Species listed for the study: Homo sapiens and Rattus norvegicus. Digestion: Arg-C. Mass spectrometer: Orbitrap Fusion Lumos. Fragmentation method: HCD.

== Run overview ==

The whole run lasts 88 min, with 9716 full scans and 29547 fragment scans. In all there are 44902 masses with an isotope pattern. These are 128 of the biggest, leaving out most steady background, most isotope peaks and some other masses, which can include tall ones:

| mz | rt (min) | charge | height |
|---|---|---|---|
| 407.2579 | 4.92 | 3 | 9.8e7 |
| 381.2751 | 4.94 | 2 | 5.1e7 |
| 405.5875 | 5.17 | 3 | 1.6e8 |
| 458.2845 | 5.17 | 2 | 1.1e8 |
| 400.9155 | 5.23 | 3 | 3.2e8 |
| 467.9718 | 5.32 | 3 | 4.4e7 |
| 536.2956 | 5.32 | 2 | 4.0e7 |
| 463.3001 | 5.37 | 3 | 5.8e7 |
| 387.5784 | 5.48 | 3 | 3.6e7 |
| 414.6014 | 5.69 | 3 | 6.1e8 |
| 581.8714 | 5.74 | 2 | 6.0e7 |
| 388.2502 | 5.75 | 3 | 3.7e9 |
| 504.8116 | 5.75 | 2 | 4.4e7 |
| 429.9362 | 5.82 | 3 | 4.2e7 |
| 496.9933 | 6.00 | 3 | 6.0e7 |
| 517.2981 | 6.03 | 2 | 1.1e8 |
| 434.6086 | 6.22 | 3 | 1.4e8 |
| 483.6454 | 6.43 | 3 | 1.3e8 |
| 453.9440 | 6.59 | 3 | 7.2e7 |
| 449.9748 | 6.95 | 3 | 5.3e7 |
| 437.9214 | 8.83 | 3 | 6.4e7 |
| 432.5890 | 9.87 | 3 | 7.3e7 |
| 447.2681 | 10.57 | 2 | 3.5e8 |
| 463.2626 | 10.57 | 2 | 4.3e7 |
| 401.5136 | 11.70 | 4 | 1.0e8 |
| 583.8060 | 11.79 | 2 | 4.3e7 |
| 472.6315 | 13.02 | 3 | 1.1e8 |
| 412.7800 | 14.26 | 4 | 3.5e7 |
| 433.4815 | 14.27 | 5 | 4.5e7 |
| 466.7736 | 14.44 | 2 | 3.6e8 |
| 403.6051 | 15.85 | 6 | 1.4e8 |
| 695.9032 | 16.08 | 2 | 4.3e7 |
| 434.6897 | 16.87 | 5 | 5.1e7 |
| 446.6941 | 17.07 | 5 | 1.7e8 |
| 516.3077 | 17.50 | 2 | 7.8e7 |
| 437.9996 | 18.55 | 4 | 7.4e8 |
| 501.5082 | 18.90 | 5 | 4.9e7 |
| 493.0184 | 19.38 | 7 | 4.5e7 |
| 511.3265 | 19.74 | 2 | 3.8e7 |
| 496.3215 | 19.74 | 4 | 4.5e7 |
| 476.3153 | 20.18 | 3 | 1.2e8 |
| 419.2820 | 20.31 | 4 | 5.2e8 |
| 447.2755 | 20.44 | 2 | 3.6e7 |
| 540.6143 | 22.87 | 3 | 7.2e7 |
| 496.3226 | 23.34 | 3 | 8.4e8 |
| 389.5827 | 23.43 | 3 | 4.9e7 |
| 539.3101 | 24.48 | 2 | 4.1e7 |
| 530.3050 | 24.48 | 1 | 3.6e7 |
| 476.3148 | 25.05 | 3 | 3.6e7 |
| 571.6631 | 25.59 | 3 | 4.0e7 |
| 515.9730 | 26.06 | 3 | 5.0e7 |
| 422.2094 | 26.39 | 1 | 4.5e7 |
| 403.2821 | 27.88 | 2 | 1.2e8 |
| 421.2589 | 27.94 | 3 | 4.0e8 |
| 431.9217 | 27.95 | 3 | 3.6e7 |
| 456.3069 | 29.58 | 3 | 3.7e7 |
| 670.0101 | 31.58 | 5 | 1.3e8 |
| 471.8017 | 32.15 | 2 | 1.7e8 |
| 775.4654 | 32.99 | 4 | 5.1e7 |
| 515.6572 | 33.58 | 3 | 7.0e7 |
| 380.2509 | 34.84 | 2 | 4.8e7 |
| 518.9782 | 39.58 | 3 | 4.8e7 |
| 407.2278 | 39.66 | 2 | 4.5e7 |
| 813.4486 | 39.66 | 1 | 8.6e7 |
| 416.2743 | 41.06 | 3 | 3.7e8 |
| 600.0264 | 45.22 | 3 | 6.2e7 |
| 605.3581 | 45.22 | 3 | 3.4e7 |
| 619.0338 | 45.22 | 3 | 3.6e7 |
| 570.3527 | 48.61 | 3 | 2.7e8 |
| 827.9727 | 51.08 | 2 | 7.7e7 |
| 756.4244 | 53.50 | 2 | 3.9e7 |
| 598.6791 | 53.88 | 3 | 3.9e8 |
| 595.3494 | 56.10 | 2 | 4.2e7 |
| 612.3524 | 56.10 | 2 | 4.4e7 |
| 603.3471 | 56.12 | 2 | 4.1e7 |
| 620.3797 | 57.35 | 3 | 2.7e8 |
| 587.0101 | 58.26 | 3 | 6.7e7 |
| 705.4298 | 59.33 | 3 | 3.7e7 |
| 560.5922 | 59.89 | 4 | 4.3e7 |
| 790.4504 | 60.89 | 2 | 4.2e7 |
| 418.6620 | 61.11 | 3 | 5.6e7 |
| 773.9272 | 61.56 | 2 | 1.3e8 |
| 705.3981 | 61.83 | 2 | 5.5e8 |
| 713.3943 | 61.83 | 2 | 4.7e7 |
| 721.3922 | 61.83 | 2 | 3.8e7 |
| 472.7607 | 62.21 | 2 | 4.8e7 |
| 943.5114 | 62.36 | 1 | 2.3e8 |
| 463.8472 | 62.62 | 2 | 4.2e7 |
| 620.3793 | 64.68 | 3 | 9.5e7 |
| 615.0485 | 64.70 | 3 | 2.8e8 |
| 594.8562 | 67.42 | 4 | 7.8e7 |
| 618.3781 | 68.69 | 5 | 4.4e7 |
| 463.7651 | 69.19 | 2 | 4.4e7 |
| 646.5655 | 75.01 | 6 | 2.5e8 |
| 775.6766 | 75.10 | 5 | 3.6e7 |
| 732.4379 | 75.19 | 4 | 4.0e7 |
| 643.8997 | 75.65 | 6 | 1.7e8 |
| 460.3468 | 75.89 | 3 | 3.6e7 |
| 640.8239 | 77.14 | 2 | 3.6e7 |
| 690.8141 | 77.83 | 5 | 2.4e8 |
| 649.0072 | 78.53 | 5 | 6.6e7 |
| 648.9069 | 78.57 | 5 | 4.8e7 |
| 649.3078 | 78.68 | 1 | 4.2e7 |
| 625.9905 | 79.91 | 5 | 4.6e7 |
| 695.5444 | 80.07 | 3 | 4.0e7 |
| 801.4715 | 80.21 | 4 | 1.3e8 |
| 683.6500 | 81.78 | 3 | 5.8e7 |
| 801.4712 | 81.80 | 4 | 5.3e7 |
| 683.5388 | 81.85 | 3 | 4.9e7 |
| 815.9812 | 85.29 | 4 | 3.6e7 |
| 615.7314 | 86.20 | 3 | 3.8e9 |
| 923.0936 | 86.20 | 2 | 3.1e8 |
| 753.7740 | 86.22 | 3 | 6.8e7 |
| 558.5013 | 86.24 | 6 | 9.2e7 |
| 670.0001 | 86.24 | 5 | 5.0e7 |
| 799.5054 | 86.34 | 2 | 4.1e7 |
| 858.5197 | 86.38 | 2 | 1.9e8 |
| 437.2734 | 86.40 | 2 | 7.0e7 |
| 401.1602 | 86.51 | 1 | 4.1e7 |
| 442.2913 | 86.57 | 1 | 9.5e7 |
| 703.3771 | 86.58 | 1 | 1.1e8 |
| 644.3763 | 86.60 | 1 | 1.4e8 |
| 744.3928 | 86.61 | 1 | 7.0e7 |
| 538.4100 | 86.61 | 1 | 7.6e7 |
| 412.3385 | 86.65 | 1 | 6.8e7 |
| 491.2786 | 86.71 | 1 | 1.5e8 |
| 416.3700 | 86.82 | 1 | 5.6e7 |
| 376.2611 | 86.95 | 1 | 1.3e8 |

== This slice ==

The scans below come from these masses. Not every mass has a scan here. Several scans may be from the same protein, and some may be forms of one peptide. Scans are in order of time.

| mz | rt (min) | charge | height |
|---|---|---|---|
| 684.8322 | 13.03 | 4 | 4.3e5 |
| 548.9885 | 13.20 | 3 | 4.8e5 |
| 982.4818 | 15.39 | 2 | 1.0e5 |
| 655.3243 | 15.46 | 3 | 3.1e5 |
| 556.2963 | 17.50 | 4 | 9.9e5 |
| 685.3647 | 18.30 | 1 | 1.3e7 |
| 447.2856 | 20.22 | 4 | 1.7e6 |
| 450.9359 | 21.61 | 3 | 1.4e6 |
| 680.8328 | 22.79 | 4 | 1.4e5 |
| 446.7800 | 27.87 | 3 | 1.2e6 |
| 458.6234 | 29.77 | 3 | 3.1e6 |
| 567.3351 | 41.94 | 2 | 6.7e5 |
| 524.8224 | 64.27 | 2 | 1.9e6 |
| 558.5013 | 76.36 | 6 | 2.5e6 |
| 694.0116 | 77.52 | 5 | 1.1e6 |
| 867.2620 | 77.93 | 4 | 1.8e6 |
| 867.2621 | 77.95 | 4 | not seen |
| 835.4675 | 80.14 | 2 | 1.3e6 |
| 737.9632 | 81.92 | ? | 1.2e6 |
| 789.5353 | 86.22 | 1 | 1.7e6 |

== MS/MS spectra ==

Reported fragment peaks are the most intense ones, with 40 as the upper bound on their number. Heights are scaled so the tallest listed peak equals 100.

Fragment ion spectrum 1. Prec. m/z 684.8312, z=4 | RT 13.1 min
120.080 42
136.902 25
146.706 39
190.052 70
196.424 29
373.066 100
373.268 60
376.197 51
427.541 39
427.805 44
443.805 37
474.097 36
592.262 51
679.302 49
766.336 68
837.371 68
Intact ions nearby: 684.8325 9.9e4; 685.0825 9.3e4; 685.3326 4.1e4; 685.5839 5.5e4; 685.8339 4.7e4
Fragment annotation: 376.20 -> y3 +SNR, 592.26 -> y5 +SE, 679.30 -> y6 +S, 766.34 -> y7 +S, 837.37 -> y8 +A, 190.05 -> b1 +[Acetyl]-M[Oxidation], 120.08 -> immonium F
Leading candidate: [Acetyl]-M[Oxidation]DFQHRPGGK[TMT6plex]TGSGGVASSSESNR (confidence 85%)

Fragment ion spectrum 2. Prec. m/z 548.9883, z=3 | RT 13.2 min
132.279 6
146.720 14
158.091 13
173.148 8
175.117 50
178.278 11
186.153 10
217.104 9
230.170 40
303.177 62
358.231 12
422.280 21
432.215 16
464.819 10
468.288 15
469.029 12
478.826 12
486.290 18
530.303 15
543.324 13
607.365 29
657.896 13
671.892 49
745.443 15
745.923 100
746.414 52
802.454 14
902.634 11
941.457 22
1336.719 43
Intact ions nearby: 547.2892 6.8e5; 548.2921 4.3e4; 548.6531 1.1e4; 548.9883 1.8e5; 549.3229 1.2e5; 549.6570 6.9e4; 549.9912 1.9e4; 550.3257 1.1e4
Fragment annotation: 175.12 -> y1 +R, 303.18 -> y2 +Q, 432.22 -> y3 +E, 358.23 -> b1 +[TMT6plex]-Q, 486.29 -> b2 +Q, 422.28 -> b3++ +K[TMT6plex], 478.83 -> b4++ +L, 607.37 -> b6++ +QE, 671.89 -> b7++ +E, 158.09 -> y1-NH3, 230.17 -> tag ion
Leading candidate: [TMT6plex]-QQK[TMT6plex]LQEEQR (confidence 99%)

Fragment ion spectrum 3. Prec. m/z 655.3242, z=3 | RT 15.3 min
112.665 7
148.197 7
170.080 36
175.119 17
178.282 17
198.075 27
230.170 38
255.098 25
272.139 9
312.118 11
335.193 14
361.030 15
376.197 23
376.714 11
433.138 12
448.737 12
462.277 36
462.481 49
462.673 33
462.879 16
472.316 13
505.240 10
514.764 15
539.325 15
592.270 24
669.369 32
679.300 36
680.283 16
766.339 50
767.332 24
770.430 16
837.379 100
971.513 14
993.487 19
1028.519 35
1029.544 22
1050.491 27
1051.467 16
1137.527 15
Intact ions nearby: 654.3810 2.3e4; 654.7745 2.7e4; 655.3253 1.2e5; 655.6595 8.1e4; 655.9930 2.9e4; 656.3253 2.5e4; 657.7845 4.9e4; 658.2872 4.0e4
Relative to scan 1, this peptide measures about 772.34 Da lighter. Shared peaks include scan 1's y3, y5, y6, y7 and y8.
Fragment annotation: 175.12 -> y1 +R, 376.20 -> y3 +SN, 505.24 -> y4 +E, 592.27 -> y5 +S, 679.30 -> y6 +S, 766.34 -> y7 +S, 837.38 -> y8 +A, 1050.49 -> y11 +GGV, 1137.53 -> y12 +S, 669.37 -> b4, 335.19 -> b4++, 770.43 -> b5 +T, 971.51 -> b8 +GSG, 1028.52 -> b9 +G, 514.76 -> b9++, 272.14 -> y2-NH3, 376.71 -> b5-H2O++, 448.74 -> b7-H2O++, 230.17 -> tag ion
Leading candidate: [TMT6plex]-PGGK[Succinyl]TGSGGVASSSESNR (confidence 90%)

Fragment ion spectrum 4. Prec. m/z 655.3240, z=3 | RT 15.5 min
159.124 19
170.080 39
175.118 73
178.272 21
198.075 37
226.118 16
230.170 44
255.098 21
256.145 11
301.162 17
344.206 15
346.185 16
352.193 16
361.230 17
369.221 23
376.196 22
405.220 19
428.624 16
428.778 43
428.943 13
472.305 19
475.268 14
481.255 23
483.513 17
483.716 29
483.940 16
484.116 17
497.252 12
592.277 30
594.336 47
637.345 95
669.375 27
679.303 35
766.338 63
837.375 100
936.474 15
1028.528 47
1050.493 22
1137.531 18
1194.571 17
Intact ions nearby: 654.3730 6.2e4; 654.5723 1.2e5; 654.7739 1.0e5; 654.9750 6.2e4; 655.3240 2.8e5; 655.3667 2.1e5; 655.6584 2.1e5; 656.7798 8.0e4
The same precursor as scan 3 and at about the same time. The peaks in common include that scan's y1, y3, y5, y6, y7, y8, y11 and y12.
Fragment annotation: 175.12 -> y1 +R, 376.20 -> y3 +SN, 592.28 -> y5 +SE, 679.30 -> y6 +S, 766.34 -> y7 +S, 837.38 -> y8 +A, 1050.49 -> y11 +GGV, 1137.53 -> y12 +S, 669.38 -> b4, 1028.53 -> b9, 405.22 -> b6-H2O++, 230.17 -> tag ion
Leading candidate: [TMT6plex]-PGGK[Succinyl]TGSGGVASSSESNR (confidence 90%)

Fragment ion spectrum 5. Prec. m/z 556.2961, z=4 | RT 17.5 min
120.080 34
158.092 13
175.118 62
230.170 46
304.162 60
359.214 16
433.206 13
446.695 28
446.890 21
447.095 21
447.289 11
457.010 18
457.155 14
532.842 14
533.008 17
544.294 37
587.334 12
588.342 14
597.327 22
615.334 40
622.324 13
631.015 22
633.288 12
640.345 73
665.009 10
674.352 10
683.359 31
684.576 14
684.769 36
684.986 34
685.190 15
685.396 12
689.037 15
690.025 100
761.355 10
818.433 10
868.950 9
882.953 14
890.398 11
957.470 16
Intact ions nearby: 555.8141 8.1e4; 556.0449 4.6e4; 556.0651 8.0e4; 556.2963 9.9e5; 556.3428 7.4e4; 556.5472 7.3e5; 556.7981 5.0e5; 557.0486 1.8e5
Fragment annotation: 175.12 -> y1 +R, 304.16 -> y2 +E, 433.21 -> y3 +E, 633.29 -> y5 +AE, 761.36 -> y6 +Q, 890.40 -> y7 +E, 359.21 -> b1 +[TMT6plex]-E, 544.29 -> b4 +AGG, 615.33 -> b5 +A, 597.33 -> b13+++, 640.35 -> b14+++ +E, 683.36 -> b15+++ +E, 158.09 -> y1-NH3, 587.33 -> a5, 120.08 -> immonium F, 230.17 -> tag ion
Leading candidate: [TMT6plex]-EAGGAFGK[TMT6plex]REQAEEER (confidence 99%)

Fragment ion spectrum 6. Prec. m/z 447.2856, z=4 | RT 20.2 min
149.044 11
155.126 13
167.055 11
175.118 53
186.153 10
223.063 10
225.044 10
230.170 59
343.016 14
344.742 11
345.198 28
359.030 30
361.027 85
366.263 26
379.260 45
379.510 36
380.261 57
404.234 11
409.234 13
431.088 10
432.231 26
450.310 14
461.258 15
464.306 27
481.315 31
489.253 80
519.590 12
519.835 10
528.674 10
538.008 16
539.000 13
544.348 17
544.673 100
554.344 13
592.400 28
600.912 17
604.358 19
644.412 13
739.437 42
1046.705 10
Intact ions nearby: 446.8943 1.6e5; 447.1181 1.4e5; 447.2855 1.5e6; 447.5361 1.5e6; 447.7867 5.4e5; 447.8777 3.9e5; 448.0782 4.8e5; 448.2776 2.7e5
Fragment annotation: 175.12 -> y1 +R, 600.91 -> y6++, 481.32 -> y9+++ +SGP, 345.20 -> b1 +[TMT6plex]-D, 432.23 -> b2 +S, 489.25 -> b3 +G, 538.01 -> b9+++, 592.40 -> y6-NH3++, 404.23 -> a2, 461.26 -> a3, 230.17 -> tag ion
Leading candidate: [TMT6plex]-DSGPPTK[TMT6plex]K[TMT6plex]IR (confidence 99%)

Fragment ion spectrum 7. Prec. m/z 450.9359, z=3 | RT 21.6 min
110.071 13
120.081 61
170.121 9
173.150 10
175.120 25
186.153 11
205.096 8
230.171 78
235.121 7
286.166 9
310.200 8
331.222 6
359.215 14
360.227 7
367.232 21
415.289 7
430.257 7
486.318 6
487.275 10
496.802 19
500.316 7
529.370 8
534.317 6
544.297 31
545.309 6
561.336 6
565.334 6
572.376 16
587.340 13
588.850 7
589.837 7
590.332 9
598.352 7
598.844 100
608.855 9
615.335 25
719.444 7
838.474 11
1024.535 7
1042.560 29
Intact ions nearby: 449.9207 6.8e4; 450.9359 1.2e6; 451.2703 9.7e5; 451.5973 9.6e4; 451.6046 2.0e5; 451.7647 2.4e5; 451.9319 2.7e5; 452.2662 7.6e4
Against scan 5, this peptide measures about 871.37 Da lighter. The peaks in common include scan 5's b1, b4, b5 and y1.
Fragment annotation: 175.12 -> y1 +R, 496.80 -> y8++, 359.22 -> b1 +[TMT6plex]-E, 430.26 -> b2 +A, 487.28 -> b3 +G, 544.30 -> b4 +G, 615.34 -> b5 +A, 588.85 -> b8++ +FGK[TMT6plex], 572.38 -> y3-NH3, 719.44 -> y4-NH3, 360.23 -> y4-NH3++, 331.22 -> a1, 587.34 -> a5, 120.08 -> immonium F, 230.17 -> tag ion
Leading candidate: [TMT6plex]-EAGGAFGK[TMT6plex]R (confidence 99%)

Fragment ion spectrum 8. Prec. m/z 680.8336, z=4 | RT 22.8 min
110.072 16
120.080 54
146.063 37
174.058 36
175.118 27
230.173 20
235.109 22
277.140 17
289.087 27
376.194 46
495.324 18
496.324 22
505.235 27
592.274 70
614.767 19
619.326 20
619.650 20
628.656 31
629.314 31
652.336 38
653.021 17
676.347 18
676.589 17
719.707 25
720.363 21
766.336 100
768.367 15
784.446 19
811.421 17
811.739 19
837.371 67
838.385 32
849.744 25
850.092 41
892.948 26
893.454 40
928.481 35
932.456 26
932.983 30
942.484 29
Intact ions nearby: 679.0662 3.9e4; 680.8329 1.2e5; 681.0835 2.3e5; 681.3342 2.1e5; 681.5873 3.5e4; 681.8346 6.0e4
Relative to scan 1, this peptide measures about 15.99 Da lighter. Recurring here: that scan's y3, y5, y7 and y8. Shifted by that mass: that scan's b1 to 174.06.
Fragment annotation: 175.12 -> y1 +R, 376.19 -> y3 +SN, 505.24 -> y4 +E, 592.27 -> y5 +S, 766.34 -> y7 +SS, 837.37 -> y8 +A, 932.46 -> y18++, 719.71 -> y20+++ +HR, 811.42 -> y22+++ +FQ, 849.74 -> y23+++ +D, 174.06 -> b1 +[Acetyl]-M, 289.09 -> b2 +D, 892.95 -> b15++, 942.48 -> b16++ +V, 628.66 -> b16+++, 652.34 -> b17+++ +A, 146.06 -> a1, 110.07 -> immonium H, 120.08 -> immonium F, 230.17 -> tag ion, 893.45 -> b15++ M+1
Leading candidate: [Acetyl]-MDFQHRPGGK[TMT6plex]TGSGGVASSSESNR (confidence 90%)

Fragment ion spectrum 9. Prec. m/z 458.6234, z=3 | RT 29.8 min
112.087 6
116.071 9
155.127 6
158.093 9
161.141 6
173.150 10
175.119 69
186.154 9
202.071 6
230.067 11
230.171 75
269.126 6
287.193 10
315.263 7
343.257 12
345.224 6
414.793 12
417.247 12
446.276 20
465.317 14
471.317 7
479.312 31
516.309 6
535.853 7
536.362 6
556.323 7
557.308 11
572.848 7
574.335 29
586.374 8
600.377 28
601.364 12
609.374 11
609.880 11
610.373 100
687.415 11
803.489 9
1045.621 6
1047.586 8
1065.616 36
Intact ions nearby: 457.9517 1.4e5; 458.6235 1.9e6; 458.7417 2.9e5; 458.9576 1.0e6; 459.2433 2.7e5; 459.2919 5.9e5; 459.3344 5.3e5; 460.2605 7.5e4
Fragment annotation: 175.12 -> y1 +R, 417.25 -> y3 +IE, 516.31 -> y6++ +QK[TMT6plex]E, 343.26 -> b1 +[TMT6plex]-L, 471.32 -> b2 +Q, 414.79 -> b3++ +K[TMT6plex], 479.31 -> b4++ +E, 535.85 -> b5++ +I, 600.38 -> b6++ +E, 158.09 -> y1-NH3, 315.26 -> a1, 112.09 -> immonium R-NH3, 230.17 -> tag ion
Leading candidate: [TMT6plex]-LQK[TMT6plex]EIER (confidence 95%)

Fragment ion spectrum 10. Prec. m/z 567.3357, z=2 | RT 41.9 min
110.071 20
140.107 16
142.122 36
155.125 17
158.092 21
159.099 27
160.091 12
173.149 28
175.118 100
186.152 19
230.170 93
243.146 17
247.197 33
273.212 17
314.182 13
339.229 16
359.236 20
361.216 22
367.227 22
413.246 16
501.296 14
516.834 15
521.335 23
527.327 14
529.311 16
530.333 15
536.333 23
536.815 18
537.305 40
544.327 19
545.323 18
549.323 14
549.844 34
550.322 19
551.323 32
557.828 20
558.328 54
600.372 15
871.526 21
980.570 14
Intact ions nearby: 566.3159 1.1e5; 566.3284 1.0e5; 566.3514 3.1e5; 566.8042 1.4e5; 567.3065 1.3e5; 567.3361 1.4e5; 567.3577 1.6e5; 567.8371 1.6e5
Fragment annotation: none made
Leading candidate: unidentified

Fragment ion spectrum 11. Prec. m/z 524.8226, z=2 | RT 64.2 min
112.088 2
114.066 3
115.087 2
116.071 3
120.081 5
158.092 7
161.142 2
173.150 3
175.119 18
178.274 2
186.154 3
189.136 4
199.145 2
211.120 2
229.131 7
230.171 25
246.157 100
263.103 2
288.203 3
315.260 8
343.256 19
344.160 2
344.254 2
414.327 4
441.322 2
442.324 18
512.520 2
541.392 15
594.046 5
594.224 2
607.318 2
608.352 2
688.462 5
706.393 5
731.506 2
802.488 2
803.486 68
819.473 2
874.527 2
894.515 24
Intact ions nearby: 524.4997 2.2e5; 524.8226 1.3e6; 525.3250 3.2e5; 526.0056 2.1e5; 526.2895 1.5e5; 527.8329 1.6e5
Fragment annotation: 175.12 -> y1 +R, 246.16 -> y2 +A, 607.32 -> y5 +VFD, 706.39 -> y6 +V, 343.26 -> b1 +[TMT6plex]-L, 442.32 -> b2 +V, 541.39 -> b3 +V, 688.46 -> b4 +F, 803.49 -> b5 +D, 874.53 -> b6 +A, 158.09 -> y1-NH3, 229.13 -> y2-NH3, 344.16 -> y3-NH3, 315.26 -> a1, 414.33 -> a2, 199.15 -> internal VV, 263.10 -> internal FD, 112.09 -> immonium R-NH3, 120.08 -> immonium F, 230.17 -> tag ion
Leading candidate: [TMT6plex]-LVVFDAR (confidence 99%)

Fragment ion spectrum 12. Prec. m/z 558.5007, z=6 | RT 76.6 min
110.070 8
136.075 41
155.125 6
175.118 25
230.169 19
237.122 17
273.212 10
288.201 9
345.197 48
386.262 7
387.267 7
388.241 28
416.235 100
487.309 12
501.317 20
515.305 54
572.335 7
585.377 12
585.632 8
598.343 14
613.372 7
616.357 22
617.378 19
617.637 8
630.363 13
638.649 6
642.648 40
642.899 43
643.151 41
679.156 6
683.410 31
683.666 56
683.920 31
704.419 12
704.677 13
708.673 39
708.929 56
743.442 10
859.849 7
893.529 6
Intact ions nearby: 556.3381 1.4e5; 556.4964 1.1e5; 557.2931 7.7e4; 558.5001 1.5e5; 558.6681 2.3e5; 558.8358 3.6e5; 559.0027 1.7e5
Fragment annotation: none made
Leading candidate: none found

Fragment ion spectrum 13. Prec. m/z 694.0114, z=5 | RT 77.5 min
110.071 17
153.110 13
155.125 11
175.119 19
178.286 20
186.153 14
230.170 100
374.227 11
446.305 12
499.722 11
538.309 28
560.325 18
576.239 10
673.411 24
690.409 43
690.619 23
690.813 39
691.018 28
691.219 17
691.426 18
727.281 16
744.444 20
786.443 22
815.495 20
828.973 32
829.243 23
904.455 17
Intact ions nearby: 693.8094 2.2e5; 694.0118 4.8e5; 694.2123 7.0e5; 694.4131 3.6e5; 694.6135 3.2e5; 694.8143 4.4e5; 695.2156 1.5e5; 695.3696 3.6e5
Fragment annotation: 175.12 -> y1 +R, 538.31 -> y7++, 374.23 -> b2 +[TMT6plex]-SG, 560.33 -> b4 +VS, 673.41 -> b5 +L, 744.44 -> b6 +A, 815.50 -> b7 +A, 690.41 -> parent-H2O^5, 230.17 -> tag ion
Leading candidate: [TMT6plex]-SGVSLAALK[TMT6plex]K[TMT6plex]SLAAAGYDVEK[TMT6plex]NNSR (confidence 90%)

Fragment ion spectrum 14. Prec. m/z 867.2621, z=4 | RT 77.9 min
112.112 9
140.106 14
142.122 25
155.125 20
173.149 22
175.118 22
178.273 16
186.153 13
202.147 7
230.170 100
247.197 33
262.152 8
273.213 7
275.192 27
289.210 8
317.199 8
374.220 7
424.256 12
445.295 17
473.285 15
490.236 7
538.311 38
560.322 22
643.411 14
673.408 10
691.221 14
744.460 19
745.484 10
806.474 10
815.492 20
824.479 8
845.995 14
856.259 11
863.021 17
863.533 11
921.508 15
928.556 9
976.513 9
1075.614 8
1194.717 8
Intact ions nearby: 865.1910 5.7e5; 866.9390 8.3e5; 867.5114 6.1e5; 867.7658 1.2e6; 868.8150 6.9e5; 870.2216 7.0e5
The same neutral mass as scan 13, at another charge and at about the same time. Shared peaks include that scan's b2, b4, b5, b6, b7, y1 and y7++.
Fragment annotation: 175.12 -> y1 +R, 262.15 -> y2 +S, 490.24 -> y4 +NN, 424.26 -> y5++ +K[TMT6plex], 1075.61 -> y7 +VE, 538.31 -> y7++, 317.20 -> b1 +[TMT6plex]-S, 374.22 -> b2 +G, 473.29 -> b3 +V, 560.32 -> b4 +S, 673.41 -> b5 +L, 744.46 -> b6 +A, 815.49 -> b7 +A, 928.56 -> b8 +L, 643.41 -> b9++ +K[TMT6plex], 289.21 -> a1, 445.30 -> a3, 863.02 -> parent-NH3++++, 230.17 -> tag ion
Leading candidate: [TMT6plex]-SGVSLAALK[TMT6plex]K[TMT6plex]SLAAAGYDVEK[TMT6plex]NNSR (confidence 99%)

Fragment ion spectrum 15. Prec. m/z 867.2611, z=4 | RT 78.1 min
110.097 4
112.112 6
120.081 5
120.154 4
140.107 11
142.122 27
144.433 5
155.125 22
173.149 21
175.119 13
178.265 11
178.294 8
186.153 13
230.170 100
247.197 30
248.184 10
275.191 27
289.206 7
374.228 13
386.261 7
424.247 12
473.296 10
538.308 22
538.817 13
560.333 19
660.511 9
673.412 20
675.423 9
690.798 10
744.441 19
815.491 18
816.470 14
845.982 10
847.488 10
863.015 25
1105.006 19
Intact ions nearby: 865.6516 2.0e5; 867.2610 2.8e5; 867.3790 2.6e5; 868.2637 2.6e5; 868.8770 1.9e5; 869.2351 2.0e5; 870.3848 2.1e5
Same precursor as scan 14 and at about the same time. Shared peaks include scan 14's b2, b3, b4, b5, b7, y1, y5++ and y7++.
Fragment annotation: 175.12 -> y1 +R, 847.49 -> y5, 424.25 -> y5++, 538.31 -> y7++ +VE, 374.23 -> b2 +[TMT6plex]-SG, 473.30 -> b3 +V, 560.33 -> b4 +S, 673.41 -> b5 +L, 744.44 -> b6 +A, 815.49 -> b7 +A, 289.21 -> a1, 863.02 -> parent-NH3++++, 230.17 -> tag ion
Leading candidate: [TMT6plex]-SGVSLAALK[TMT6plex]K[TMT6plex]SLAAAGYDVEK[TMT6plex]NNSR (confidence 90%)

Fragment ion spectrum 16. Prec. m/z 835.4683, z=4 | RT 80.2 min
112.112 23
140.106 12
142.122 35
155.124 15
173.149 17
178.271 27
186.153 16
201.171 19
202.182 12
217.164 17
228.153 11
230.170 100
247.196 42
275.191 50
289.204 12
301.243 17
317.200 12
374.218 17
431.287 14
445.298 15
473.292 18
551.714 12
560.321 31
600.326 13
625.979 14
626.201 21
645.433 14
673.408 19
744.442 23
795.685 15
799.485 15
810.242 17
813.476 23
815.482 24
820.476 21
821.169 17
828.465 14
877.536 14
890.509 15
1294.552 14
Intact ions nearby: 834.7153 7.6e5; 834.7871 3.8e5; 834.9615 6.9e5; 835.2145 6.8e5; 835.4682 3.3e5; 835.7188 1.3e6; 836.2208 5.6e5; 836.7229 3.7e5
Fragment annotation: 317.20 -> b1 +[TMT6plex]-S, 374.22 -> b2 +G, 473.29 -> b3 +V, 560.32 -> b4 +S, 673.41 -> b5 +L, 744.44 -> b6 +A, 815.48 -> b7 +A, 289.20 -> a1, 445.30 -> a3, 230.17 -> tag ion
Leading candidate: [TMT6plex]-SGVSLAALK[Succinyl]K[TMT6plex]SLAAAGYDVEK[TMT6plex]N[Deamidated]NSR picked at isotope +1 (confidence 25%); else [TMT6plex]-SGVSLAALK[Succinyl]K[TMT6plex]SLAAAGYDVEK[TMT6plex]NNSR picked at isotope +2 (confidence 5%); else [TMT6plex]-SGVSLAALK[Succinyl]K[TMT6plex]SLAAAGYDVEK[TMT6plex]NN[Deamidated]SR picked at isotope +1 (confidence 5%)
Either deamidation, or the instrument picked a heavier isotope.

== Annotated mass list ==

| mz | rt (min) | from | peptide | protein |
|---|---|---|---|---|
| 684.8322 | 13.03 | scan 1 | [Acetyl]-M[Oxidation]DFQHRPGGK[TMT6plex]TGSGGVASSSESNR | SF3A2 |
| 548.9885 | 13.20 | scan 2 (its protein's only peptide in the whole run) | [TMT6plex]-QQK[TMT6plex]LQEEQR | MRPL52 (rests on one peptide) |
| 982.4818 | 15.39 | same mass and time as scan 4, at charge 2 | [TMT6plex]-PGGK[Succinyl]TGSGGVASSSESNR | SF3A2 |
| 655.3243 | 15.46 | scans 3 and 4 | [TMT6plex]-PGGK[Succinyl]TGSGGVASSSESNR | SF3A2 |
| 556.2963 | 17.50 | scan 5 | [TMT6plex]-EAGGAFGK[TMT6plex]REQAEEER | ATP5IF1 |
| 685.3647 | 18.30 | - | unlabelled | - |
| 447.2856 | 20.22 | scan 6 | [TMT6plex]-DSGPPTK[TMT6plex]K[TMT6plex]IR | NUCKS1 |
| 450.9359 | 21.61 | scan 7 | [TMT6plex]-EAGGAFGK[TMT6plex]R | ATP5IF1 |
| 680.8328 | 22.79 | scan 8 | [Acetyl]-MDFQHRPGGK[TMT6plex]TGSGGVASSSESNR | SF3A2 |
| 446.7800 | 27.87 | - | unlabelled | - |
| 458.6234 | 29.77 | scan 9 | [TMT6plex]-LQK[TMT6plex]EIER | ATP5IF1 (or a close relative) |
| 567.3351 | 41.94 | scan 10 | unlabelled | - |
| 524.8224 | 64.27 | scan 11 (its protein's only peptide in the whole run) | [TMT6plex]-LVVFDAR | POLR2K (rests on one peptide) |
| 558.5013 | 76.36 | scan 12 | unlabelled | - |
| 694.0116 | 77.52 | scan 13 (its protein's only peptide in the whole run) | [TMT6plex]-SGVSLAALK[TMT6plex]K[TMT6plex]SLAAAGYDVEK[TMT6plex]NNSR | H1-1 (rests on one peptide) |
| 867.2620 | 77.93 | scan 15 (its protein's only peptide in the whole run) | [TMT6plex]-SGVSLAALK[TMT6plex]K[TMT6plex]SLAAAGYDVEK[TMT6plex]NNSR | H1-1 (rests on one peptide) |
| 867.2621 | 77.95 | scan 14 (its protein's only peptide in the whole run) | [TMT6plex]-SGVSLAALK[TMT6plex]K[TMT6plex]SLAAAGYDVEK[TMT6plex]NNSR | H1-1 (rests on one peptide) |
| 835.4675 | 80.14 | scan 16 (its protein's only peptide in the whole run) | [TMT6plex]-SGVSLAALK[Succinyl]K[TMT6plex]SLAAAGYDVEK[TMT6plex]N[Deamidated]NSR picked at isotope +1 (only a guess) | H1-1, if the peptide is right (rests on one peptide) |
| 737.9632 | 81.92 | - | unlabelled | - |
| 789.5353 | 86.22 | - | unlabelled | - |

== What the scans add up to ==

- Scans 1, 3, 4 and 8: 2 peptides of Splicing factor 3A subunit 2 (SF3A2, Q15428, Homo sapiens). These scans cover residues 1-24 of its 464 residues.
- Scans 5, 7 and 9: 3 peptides of ATPase inhibitor, mitochondrial (ATP5IF1, Q9UII2, Homo sapiens). These scans cover residues 42-57 and 88-94 of its 106 residues. 1 of the peptides could also come from a close relative.